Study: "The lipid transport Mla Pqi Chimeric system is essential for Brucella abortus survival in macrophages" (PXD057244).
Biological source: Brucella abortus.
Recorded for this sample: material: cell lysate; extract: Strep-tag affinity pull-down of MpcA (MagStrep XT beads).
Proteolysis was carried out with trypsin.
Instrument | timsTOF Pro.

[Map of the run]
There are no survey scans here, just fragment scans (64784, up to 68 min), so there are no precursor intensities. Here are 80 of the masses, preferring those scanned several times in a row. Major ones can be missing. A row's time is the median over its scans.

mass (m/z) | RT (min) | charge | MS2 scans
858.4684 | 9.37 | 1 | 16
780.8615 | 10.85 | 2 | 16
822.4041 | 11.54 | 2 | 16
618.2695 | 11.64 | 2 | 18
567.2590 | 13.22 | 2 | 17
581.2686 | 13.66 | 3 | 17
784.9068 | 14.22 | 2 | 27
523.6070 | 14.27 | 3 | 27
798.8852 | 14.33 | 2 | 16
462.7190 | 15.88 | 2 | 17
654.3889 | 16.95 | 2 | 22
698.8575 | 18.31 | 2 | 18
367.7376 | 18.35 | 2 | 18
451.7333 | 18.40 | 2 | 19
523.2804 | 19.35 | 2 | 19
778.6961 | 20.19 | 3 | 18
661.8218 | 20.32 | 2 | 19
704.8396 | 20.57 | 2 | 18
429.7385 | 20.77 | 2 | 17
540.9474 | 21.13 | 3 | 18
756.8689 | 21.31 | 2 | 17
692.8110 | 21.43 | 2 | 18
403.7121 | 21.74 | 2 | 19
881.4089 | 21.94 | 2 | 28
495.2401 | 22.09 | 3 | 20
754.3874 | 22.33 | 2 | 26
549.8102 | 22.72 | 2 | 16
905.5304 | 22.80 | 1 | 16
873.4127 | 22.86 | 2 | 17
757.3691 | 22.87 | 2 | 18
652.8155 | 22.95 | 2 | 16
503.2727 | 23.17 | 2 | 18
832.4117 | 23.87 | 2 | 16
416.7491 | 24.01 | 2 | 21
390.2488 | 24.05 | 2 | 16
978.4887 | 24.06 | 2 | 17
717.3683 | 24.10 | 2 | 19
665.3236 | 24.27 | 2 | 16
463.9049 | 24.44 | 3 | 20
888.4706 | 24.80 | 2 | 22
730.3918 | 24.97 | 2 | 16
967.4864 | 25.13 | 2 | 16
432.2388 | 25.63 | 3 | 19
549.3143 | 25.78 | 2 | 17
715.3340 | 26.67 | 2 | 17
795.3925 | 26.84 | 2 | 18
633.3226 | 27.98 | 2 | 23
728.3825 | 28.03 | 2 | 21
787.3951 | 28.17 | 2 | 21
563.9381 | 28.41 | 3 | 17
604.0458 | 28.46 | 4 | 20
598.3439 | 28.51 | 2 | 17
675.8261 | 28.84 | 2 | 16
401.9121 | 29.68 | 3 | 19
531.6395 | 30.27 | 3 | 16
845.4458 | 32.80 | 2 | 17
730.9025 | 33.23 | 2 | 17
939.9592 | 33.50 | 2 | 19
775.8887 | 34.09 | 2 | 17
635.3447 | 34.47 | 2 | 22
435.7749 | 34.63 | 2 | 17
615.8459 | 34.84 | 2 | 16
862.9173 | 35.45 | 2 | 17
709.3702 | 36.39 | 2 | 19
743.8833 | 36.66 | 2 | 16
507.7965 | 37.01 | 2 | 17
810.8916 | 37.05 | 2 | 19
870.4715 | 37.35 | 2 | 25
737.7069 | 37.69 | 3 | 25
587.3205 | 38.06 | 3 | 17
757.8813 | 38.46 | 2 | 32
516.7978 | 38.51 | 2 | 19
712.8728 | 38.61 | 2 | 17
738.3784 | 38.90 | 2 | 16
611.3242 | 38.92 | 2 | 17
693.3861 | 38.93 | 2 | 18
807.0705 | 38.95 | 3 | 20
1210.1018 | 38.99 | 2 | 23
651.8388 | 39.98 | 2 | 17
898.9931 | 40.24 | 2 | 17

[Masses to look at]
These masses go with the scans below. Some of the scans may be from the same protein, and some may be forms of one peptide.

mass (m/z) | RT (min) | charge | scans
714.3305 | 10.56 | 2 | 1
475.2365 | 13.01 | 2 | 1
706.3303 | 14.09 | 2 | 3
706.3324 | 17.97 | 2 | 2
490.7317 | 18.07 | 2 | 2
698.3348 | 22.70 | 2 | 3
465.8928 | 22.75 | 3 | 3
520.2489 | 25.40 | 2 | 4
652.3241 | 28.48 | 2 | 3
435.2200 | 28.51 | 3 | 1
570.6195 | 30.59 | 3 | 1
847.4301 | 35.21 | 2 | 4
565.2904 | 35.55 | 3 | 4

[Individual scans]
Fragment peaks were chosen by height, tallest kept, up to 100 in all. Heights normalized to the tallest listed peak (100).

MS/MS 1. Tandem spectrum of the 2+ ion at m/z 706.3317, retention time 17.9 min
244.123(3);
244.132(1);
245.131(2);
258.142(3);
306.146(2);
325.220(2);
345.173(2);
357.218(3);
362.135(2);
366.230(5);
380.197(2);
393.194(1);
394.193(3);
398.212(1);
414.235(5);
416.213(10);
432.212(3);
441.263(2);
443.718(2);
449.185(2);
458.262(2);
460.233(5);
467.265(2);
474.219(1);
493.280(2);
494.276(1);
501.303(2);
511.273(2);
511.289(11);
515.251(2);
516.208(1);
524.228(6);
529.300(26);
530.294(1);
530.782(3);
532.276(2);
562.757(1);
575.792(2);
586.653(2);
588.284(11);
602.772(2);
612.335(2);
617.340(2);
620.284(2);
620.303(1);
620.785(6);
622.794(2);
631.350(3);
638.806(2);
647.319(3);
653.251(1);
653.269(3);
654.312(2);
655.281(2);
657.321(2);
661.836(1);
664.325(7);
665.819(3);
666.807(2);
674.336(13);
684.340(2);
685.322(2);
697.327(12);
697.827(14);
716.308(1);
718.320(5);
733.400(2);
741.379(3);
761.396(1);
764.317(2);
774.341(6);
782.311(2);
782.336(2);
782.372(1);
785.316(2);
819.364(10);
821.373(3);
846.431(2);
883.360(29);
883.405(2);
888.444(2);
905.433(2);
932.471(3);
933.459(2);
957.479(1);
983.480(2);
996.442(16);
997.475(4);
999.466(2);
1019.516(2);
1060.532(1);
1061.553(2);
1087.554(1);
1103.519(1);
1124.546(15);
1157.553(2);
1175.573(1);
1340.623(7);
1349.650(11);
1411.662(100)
Putative peptide: ATDKITEEMM(+15.99)AR, 0.80; alternatively ATDKITEEM(+15.99)MAR, 0.15
The fragments leave the site open.
From: DNA-directed RNA polymerase subunit beta' (rpoC, Q57CP9)
Ion assignments (top candidate):
345.173 TDK internal
380.197 b7 2+
393.194 y3
416.213 b4
458.262 TDKI internal
460.233 y4-CH4SO
501.303 a5
511.289 b5-H2O
524.228 y4
529.300 b5
612.335 b6-H2O
620.284 y10 2+
653.269 y5
697.327 prec-H2O 2+
697.827 prec-NH3 2+
718.320 y6-CH4SO
741.379 b7-H2O
764.317 y6-H2O
782.311 y6
819.364 y7-CH4SO
883.360 y7
888.444 b8
996.442 y8
1124.546 y9
1175.573 y10-CH4SO
1340.623 y11
1411.662 prec

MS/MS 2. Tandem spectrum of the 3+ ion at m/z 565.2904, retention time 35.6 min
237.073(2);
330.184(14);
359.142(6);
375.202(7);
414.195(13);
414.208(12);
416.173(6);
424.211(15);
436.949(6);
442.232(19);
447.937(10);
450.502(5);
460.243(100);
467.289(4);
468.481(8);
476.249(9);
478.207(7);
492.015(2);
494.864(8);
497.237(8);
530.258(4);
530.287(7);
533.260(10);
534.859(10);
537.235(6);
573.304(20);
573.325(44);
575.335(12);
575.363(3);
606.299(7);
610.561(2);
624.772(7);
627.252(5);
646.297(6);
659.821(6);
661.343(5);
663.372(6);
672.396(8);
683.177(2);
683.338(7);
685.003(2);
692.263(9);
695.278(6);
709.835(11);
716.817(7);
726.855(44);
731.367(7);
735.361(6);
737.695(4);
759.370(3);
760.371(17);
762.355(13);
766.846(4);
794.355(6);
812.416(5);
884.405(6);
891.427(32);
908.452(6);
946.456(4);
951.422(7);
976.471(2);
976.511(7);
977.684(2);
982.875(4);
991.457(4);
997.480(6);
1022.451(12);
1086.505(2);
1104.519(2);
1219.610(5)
Putative peptide: AGISFGKDDMVIPESK, 0.90
From: DNA-directed RNA polymerase subunit beta' (rpoC, Q57CP9)
Ion assignments:
442.232 y4-H2O
460.243 y4
476.249 b5
573.325 y5
672.396 y6
683.338 y12 2+
726.855 y13 2+
759.370 b8-NH3
891.427 b9
1022.451 b10
1104.519 b11-NH3

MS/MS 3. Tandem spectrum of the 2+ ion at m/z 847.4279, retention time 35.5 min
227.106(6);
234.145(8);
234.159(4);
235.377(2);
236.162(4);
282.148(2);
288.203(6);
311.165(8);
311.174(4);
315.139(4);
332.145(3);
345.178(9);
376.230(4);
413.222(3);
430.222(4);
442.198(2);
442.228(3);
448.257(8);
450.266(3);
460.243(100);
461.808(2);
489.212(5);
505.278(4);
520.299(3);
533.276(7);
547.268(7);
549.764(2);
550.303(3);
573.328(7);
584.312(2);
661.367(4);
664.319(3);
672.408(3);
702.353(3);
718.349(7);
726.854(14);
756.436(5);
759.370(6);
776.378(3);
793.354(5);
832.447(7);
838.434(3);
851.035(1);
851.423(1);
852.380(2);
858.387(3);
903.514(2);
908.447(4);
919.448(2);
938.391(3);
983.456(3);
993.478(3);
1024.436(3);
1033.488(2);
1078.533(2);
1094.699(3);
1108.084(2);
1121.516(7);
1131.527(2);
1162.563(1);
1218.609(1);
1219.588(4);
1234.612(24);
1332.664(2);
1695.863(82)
The same neutral mass as scan 2, in a different charge state and at about the same time. Recurring here: that scan's y4, y5 and y13 2+.
Putative peptide: AGISFGKDDMVIPESK, 0.90
From: DNA-directed RNA polymerase subunit beta' (rpoC, Q57CP9)
Ion assignments:
234.145 y2
311.174 b4-H2O
345.178 y3-H2O
442.228 y4-H2O
460.243 y4
505.278 a6
533.276 b6
573.328 y5
661.367 b7
718.349 y13-NH3 2+
726.854 y13 2+
759.370 b8-NH3
838.434 prec-H2O 2+
1033.488 y9
1121.516 b11
1218.609 y11
1234.612 b12

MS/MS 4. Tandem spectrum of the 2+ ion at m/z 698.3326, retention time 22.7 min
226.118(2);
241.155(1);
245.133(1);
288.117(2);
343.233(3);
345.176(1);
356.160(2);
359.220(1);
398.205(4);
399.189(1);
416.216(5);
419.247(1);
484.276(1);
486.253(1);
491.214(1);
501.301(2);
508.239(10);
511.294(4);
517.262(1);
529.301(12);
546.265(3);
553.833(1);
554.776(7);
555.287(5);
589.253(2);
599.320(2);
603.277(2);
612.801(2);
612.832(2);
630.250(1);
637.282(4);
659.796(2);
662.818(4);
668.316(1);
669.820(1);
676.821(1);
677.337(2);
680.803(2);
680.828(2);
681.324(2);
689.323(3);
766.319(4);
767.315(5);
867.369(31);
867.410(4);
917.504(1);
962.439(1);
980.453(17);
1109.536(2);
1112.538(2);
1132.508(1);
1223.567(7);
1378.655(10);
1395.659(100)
Putative peptide: ATDKITEEMMAR, 0.99
From: DNA-directed RNA polymerase subunit beta' (rpoC, Q57CP9)
Ion assignments:
288.117 b3
343.233 KIT internal
345.176 TDK internal
398.205 b4-H2O
399.189 b4-NH3
416.216 b4
491.214 y4-NH3
501.301 a5
508.239 y4
511.294 b5-H2O
529.301 b5
546.265 y9-NH3 2+
554.776 y9 2+
603.277 y10-H2O 2+
637.282 y5
662.818 y11 2+
689.323 prec-H2O 2+
766.319 y6
867.369 y7
962.439 y8-H2O
980.453 y8
1132.508 b10-H2O
1223.567 y10
1395.659 prec

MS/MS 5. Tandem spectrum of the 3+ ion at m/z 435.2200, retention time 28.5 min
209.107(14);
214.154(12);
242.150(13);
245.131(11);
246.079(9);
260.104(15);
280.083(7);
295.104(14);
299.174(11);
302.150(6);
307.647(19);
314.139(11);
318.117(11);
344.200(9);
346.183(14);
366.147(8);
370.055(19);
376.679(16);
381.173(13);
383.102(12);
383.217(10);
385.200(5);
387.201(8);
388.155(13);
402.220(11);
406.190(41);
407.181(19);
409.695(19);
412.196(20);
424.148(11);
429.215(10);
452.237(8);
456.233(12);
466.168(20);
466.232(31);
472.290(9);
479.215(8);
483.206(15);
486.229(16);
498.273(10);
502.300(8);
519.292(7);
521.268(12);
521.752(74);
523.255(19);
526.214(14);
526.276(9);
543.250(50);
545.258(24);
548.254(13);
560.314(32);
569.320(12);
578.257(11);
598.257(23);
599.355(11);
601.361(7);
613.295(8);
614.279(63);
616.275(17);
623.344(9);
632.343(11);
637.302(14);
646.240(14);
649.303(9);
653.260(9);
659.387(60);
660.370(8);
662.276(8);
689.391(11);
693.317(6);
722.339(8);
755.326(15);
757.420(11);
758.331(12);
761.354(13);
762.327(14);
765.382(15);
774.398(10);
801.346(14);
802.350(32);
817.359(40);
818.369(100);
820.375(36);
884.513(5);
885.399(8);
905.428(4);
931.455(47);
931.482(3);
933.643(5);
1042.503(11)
Putative peptide: IMQLGFAHAC(+57.02)R, 0.99
From: DNA-directed RNA polymerase subunit beta' (rpoC, Q57CP9)
Ion assignments:
245.131 b2
299.174 QLG internal
307.647 y5 2+
318.117 y2-NH3
381.173 y6 2+
406.190 y3
409.695 y7 2+
429.215 prec-H2O 3+
466.232 y8 2+
521.752 y9-NH3 2+
526.214 y4-NH3
526.276 b5-NH3
543.250 y4
614.279 y5
761.354 y6
801.346 y7-NH3
818.369 y7
931.455 y8
1042.503 y9-NH3

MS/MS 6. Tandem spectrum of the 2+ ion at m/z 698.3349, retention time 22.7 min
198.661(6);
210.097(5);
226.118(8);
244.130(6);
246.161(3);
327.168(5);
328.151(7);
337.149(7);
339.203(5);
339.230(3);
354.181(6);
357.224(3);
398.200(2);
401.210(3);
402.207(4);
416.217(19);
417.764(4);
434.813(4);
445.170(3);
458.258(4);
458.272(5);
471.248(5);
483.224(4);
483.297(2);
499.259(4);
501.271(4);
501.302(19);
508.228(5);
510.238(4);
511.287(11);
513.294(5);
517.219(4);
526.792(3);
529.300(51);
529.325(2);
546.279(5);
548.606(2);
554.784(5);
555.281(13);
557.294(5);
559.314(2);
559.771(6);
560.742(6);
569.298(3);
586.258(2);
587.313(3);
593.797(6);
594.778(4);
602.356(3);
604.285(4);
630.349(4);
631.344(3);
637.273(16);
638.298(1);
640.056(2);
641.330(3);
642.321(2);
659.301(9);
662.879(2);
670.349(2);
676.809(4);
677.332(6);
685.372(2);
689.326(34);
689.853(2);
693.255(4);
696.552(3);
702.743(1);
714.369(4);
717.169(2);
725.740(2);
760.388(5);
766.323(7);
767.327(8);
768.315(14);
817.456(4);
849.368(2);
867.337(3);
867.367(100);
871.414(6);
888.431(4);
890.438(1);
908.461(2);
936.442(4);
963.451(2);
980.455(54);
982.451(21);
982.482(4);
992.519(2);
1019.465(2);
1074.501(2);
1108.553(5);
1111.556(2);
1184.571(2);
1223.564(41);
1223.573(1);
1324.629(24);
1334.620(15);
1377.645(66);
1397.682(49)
Same precursor as scan 4 and at about the same time. Recurring here: that scan's b5, y4, y5, y6, y7, y8, y9 2+ and y10.
Putative peptide: ATDKITEEMMAR, 0.99
From: DNA-directed RNA polymerase subunit beta' (rpoC, Q57CP9)
Ion assignments:
244.130 DK internal
246.161 y2
398.200 b4-H2O
416.217 b4
458.258 TDKI internal
501.302 a5
508.228 y4
510.238 b9 2+
511.287 b5-H2O
529.300 b5
554.784 y9 2+
602.356 a6
630.349 b6
637.273 y5
689.326 prec-H2O 2+
766.323 y6
849.368 y7-H2O
867.367 y7
871.414 b8-NH3
888.431 b8
980.455 y8
1019.465 b9
1108.553 y9
1223.573 y10
1324.629 y11

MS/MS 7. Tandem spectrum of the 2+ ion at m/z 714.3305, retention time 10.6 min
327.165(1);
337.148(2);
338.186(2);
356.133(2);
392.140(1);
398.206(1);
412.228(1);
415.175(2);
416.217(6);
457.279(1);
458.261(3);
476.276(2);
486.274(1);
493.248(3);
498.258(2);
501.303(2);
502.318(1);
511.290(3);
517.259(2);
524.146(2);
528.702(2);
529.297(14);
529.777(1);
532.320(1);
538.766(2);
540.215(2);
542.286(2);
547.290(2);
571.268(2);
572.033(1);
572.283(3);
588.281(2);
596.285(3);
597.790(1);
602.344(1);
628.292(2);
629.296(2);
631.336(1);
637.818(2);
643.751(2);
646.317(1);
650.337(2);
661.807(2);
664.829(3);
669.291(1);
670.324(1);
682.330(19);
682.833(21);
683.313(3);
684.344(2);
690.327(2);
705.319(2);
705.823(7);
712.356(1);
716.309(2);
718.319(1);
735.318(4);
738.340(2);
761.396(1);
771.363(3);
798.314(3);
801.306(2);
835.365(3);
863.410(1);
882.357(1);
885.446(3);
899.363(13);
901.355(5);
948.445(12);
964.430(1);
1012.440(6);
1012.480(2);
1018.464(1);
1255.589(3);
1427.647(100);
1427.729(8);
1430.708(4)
Against scan 6, the neutral mass is about 31.99 Da heavier. The peaks in common include that scan's b4 and b5. Moved by the same mass: scan 6's y6 to 798.314, y7 to 899.363, y8 to 1012.440, y10 to 1255.589.
Putative peptide: ATDKITEEM(+15.99)M(+15.99)AR, 0.90
From: DNA-directed RNA polymerase subunit beta' (rpoC, Q57CP9)
Ion assignments:
398.206 b4-H2O
416.217 b4
501.303 a5
511.290 b5-H2O
529.297 b5
596.285 y10-CH4SO 2+
628.292 y10 2+
682.330 prec-CH4SO 2+
682.833 prec-CH4SO 2+ M+1
705.319 prec-H2O 2+
705.823 prec-NH3 2+
798.314 y6
835.365 y7-CH4SO
899.363 y7
948.445 y8-CH4SO
1012.440 y8
1255.589 y10
1427.647 prec

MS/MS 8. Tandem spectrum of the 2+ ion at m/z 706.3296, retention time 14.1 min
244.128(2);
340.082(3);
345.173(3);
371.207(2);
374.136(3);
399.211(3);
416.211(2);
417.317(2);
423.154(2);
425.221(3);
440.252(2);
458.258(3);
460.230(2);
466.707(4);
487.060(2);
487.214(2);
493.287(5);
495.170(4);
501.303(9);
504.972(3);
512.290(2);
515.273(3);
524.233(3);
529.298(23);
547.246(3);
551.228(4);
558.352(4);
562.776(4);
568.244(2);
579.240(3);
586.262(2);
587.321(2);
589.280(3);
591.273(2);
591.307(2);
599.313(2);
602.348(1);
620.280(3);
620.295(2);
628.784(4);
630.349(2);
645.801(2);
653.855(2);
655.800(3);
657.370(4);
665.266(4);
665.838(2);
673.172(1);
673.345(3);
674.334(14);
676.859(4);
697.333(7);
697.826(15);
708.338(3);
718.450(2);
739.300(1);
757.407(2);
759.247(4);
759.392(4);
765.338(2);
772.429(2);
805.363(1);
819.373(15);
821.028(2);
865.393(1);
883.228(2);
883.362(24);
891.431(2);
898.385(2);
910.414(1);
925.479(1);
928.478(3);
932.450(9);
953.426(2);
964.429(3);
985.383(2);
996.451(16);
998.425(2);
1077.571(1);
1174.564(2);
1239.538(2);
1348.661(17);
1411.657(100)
Compared with scan 7, the neutral mass is about 16.00 Da lighter. Shared peaks include scan 7's b4 and b5. Shifted by that mass, divided by the ion's charge: scan 7's y7 to 883.362, y8 to 996.451, y10 2+ to 620.295.
Putative peptide: ATDKITEEM(+15.99)MAR, 0.60; alternatively ATDKITEEMM(+15.99)AR, 0.40
The fragments leave the site open.
From: DNA-directed RNA polymerase subunit beta' (rpoC, Q57CP9)
Ion assignments (top candidate):
416.211 b4
458.258 TDKI internal
501.303 a5
524.233 y4
529.298 b5
562.776 y9 2+
589.280 y5-CH4SO
602.348 a6
620.295 y10 2+
630.349 b6
674.334 prec-CH4SO 2+
697.333 prec-H2O 2+
697.826 prec-NH3 2+
759.392 b7
819.373 y7-CH4SO
883.362 y7
932.450 y8-CH4SO
996.451 y8
1411.657 prec

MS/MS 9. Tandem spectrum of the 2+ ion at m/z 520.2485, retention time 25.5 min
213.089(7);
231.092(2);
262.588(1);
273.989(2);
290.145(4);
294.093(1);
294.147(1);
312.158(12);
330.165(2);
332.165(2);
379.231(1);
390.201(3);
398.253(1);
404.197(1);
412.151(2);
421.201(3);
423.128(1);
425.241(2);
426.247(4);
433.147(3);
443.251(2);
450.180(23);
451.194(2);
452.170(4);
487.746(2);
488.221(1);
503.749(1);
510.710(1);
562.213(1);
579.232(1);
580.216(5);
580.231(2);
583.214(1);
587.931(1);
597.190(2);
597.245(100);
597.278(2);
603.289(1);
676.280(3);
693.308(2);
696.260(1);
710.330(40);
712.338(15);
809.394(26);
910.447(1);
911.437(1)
Putative peptide: ETVIFC(+57.02)DR, 0.99
From: DNA-directed RNA polymerase subunit beta' (rpoC, Q57CP9)
Ion assignments:
213.089 b2-H2O
290.145 y2
312.158 b3-H2O
330.165 b3
425.241 b4-H2O
433.147 y3-NH3
443.251 b4
450.180 y3
579.232 y4-H2O
580.216 y4-NH3
597.245 y4
693.308 y5-NH3
710.330 y5
809.394 y6
910.447 y7

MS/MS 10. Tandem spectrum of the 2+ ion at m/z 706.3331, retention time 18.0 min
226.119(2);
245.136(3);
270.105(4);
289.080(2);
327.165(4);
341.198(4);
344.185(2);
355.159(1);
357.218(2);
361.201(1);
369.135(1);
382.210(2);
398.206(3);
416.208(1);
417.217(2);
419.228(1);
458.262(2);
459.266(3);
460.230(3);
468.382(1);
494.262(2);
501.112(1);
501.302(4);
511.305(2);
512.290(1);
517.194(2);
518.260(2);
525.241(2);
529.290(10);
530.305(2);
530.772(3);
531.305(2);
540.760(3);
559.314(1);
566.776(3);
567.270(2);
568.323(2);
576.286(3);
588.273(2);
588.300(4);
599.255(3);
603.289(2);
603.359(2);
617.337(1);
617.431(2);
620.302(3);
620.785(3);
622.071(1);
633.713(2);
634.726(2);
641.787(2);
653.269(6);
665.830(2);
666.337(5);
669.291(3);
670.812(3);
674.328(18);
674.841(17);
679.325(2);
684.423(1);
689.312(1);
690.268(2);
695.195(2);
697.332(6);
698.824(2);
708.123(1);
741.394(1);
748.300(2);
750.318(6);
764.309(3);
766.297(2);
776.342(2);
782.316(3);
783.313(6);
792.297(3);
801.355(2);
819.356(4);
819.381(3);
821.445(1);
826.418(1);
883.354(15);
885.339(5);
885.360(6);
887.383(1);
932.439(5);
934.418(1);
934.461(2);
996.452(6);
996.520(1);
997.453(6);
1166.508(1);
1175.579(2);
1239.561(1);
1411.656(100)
Compared with scan 7, the neutral mass is about 15.99 Da lighter. The peaks in common include scan 7's b4 and b5. Moved by the same mass: scan 7's y6 to 782.316, y7 to 883.354, y8 to 996.452.
Putative peptide: ATDKITEEM(+15.99)MAR, 0.50; alternatively ATDKITEEMM(+15.99)AR, 0.45
The fragments leave the site open.
From: DNA-directed RNA polymerase subunit beta' (rpoC, Q57CP9)
Ion assignments (top candidate):
270.105 b3-H2O
398.206 b4-H2O
416.208 b4
460.230 y4-CH4SO
501.302 a5
529.290 b5
653.269 y5
670.812 y11 2+
674.328 prec-CH4SO 2+
697.332 prec-H2O 2+
764.309 y6-H2O
782.316 y6
819.356 y7-CH4SO
883.354 y7
932.439 y8-CH4SO
996.452 y8
997.453 y8 M+1
1166.508 b10
1239.561 y10

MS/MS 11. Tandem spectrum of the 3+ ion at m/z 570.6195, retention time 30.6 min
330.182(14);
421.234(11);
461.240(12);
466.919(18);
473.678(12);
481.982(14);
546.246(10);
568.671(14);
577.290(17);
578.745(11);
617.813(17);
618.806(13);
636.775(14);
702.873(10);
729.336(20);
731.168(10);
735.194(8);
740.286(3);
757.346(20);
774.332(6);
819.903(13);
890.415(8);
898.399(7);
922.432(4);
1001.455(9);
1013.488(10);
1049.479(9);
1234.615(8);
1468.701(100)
Putative peptide: AGISFGKDDM(+15.99)VIPESK, 0.90
From: DNA-directed RNA polymerase subunit beta' (rpoC, Q57CP9)
Ion assignments:
617.813 y11 2+
819.903 y15 2+
1049.479 y9
1234.615 y11
1468.701 y13

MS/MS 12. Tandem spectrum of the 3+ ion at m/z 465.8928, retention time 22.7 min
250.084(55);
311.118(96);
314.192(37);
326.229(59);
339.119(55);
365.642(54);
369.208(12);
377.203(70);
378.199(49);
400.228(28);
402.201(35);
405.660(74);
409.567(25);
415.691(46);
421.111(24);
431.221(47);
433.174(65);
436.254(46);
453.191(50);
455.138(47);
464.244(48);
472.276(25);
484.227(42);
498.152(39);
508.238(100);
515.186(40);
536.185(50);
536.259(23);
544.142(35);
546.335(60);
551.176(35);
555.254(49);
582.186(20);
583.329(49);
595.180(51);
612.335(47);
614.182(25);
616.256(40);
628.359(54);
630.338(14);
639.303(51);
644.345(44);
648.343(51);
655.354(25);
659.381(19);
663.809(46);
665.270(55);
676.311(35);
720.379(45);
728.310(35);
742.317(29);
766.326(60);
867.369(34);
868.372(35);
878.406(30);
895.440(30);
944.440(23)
Same neutral mass as scan 6, at another charge and at about the same time. Shared peaks include scan 6's b6, y4, y6 and y7.
Putative peptide: ATDKITEEMMAR, 0.90
From: DNA-directed RNA polymerase subunit beta' (rpoC, Q57CP9)
Ion assignments:
377.203 y3
508.238 y4
612.335 b6-H2O
630.338 b6
766.326 y6
867.369 y7
868.372 y7 M+1

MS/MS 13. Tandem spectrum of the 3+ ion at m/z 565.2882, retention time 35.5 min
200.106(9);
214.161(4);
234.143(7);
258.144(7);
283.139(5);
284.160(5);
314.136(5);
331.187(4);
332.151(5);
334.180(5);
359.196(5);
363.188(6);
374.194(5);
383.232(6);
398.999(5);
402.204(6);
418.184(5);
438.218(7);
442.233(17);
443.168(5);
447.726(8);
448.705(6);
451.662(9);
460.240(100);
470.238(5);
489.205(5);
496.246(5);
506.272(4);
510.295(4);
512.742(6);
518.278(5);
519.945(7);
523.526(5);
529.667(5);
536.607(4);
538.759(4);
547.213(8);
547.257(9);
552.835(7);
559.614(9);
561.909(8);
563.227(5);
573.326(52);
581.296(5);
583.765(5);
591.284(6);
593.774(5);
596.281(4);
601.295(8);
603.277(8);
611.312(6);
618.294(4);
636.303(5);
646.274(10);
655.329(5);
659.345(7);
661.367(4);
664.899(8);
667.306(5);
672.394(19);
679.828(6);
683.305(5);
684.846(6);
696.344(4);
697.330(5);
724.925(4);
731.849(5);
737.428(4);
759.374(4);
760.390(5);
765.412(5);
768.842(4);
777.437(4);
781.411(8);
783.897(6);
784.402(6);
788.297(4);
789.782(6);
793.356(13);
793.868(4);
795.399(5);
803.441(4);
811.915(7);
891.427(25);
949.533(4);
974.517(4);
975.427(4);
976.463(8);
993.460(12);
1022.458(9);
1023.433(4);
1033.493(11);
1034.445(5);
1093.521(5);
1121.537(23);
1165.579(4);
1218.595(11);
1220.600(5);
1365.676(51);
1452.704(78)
Same neutral mass as scan 3, at another charge and at about the same time. Recurring here: that scan's b7, b11, y2, y4, y5, y9 and y11.
Putative peptide: AGISFGKDDMVIPESK, 0.99
From: DNA-directed RNA polymerase subunit beta' (rpoC, Q57CP9)
Ion assignments:
234.143 y2
258.144 GIS internal
314.136 PES internal
331.187 b7 2+
363.188 y3
442.233 y4-H2O
460.240 y4
559.614 prec-NH3 3+
573.326 y5
581.296 y10 2+
601.295 y11-NH3 2+
661.367 b7
672.394 y6
759.374 b8-NH3
803.441 y7
811.915 y15 2+
891.427 b9
1022.458 b10
1033.493 y9
1121.537 b11
1218.595 y11
1365.676 y12
1452.704 y13

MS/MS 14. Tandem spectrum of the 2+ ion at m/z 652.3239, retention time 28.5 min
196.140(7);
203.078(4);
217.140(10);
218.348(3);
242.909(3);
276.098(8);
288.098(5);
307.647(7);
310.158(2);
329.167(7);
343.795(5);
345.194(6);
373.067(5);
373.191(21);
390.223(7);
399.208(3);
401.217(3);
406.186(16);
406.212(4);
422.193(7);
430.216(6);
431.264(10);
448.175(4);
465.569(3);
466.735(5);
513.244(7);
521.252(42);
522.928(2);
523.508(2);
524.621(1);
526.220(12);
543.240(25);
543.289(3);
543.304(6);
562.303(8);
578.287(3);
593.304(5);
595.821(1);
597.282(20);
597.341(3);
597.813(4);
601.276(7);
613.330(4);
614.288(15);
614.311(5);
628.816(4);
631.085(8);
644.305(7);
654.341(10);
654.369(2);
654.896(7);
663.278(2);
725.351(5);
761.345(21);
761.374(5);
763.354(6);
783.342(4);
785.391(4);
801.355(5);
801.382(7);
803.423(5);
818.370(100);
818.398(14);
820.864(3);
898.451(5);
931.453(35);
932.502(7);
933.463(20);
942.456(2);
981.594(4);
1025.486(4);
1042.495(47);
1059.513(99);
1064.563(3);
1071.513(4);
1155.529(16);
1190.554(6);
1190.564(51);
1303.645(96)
Same neutral mass as scan 5, at another charge and at about the same time. Shared peaks include scan 5's y3, y4, y5, y5 2+, y6, y7 and y8.
Putative peptide: IMQLGFAHAC(+57.02)R, 0.99
From: DNA-directed RNA polymerase subunit beta' (rpoC, Q57CP9)
Ion assignments:
217.140 a2
307.647 y5 2+
345.194 a3
373.191 b3
406.186 y3
526.220 y4-NH3
543.240 y4
543.289 b5
614.288 y5
761.345 y6
801.355 y7-NH3
818.370 y7
898.451 b8
931.453 y8
1042.495 y9-NH3
1059.513 y9
1190.554 y10

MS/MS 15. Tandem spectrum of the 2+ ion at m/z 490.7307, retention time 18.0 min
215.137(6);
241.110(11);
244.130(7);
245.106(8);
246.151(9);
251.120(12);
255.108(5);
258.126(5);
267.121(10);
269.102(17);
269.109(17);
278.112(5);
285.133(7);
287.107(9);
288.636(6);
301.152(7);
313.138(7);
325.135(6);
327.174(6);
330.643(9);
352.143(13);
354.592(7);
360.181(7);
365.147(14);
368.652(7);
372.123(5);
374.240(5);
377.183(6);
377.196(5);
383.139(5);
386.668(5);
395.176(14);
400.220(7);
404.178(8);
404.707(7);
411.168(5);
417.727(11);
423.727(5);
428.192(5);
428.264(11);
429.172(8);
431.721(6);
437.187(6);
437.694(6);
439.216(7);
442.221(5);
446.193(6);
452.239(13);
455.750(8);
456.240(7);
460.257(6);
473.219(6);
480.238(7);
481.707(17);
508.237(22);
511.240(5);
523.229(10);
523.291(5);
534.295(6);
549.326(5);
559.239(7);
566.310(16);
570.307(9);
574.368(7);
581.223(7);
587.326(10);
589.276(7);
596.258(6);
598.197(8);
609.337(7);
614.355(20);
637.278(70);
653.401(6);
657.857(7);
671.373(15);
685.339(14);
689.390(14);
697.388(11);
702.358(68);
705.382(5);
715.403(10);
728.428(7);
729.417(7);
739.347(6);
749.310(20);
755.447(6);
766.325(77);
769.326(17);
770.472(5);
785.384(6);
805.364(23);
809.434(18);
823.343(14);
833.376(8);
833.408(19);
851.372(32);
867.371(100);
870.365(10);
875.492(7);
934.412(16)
Relative to scan 4, this peptide measures about 415.20 Da lighter. Shared peaks include scan 4's y4, y5, y6 and y7.
Putative peptide: ITEEMMAR, 0.99
From: DNA-directed RNA polymerase subunit beta' (rpoC, Q57CP9)
Ion assignments:
215.137 b2
377.196 y3
473.219 b4
508.237 y4
637.278 y5
749.310 y6-NH3
766.325 y6
867.371 y7

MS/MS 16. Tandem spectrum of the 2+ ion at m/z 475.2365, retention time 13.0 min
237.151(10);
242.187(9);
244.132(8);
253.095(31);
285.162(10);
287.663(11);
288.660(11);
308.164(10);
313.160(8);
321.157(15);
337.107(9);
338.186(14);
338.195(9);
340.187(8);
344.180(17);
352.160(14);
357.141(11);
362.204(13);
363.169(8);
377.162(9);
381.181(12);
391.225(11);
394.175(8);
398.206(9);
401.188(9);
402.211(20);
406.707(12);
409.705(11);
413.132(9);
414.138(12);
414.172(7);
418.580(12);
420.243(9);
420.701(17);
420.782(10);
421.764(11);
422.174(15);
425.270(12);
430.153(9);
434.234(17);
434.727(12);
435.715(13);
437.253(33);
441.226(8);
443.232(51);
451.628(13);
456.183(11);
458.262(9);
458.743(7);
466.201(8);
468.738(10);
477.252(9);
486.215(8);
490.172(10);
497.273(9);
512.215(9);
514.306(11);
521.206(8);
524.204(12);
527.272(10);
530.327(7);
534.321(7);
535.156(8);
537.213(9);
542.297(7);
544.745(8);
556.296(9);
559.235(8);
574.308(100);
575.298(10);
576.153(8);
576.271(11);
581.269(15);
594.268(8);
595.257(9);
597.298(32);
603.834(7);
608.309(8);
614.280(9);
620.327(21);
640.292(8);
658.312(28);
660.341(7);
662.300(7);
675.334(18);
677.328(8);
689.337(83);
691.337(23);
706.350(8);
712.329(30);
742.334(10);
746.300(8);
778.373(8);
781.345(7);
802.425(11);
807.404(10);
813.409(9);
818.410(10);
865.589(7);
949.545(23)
Putative peptide: M(+15.99)IDHVYR, 0.90
From: DNA-directed RNA polymerase subunit beta' (rpoC, Q57CP9)
Ion assignments:
287.663 y4 2+
321.157 y2-NH3
338.186 y2
352.160 DHV internal
437.253 y3
443.232 prec-CH4SO 2+
574.308 y4
594.268 b5-H2O
689.337 y5
802.425 y6

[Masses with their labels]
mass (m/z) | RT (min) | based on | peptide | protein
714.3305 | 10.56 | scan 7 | ATDKITEEM(+15.99)M(+15.99)AR | rpoC
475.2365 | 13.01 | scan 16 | M(+15.99)IDHVYR | rpoC
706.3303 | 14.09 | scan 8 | ATDKITEEM(+15.99)MAR (site uncertain) | rpoC
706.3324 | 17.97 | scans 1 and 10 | ATDKITEEMM(+15.99)AR (site uncertain) | rpoC
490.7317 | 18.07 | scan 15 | ITEEMMAR | rpoC
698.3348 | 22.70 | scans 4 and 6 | ATDKITEEMMAR | rpoC
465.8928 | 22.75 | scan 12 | ATDKITEEMMAR | rpoC
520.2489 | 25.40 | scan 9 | ETVIFC(+57.02)DR | rpoC
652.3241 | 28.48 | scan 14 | IMQLGFAHAC(+57.02)R | rpoC
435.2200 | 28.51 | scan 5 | IMQLGFAHAC(+57.02)R | rpoC
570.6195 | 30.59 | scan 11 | AGISFGKDDM(+15.99)VIPESK | rpoC
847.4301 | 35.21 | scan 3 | AGISFGKDDMVIPESK | rpoC
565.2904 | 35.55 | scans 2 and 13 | AGISFGKDDMVIPESK | rpoC

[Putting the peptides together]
- Scans 1, 2, 3, 4, 5, 6, 7, 8, 9, 10, 11, 12, 13, 14, 15 and 16: 6 peptides of DNA-directed RNA polymerase subunit beta' (rpoC, Q57CP9). These scans cover residues 604-610, 616-650 and 689-700 of its 1400 residues.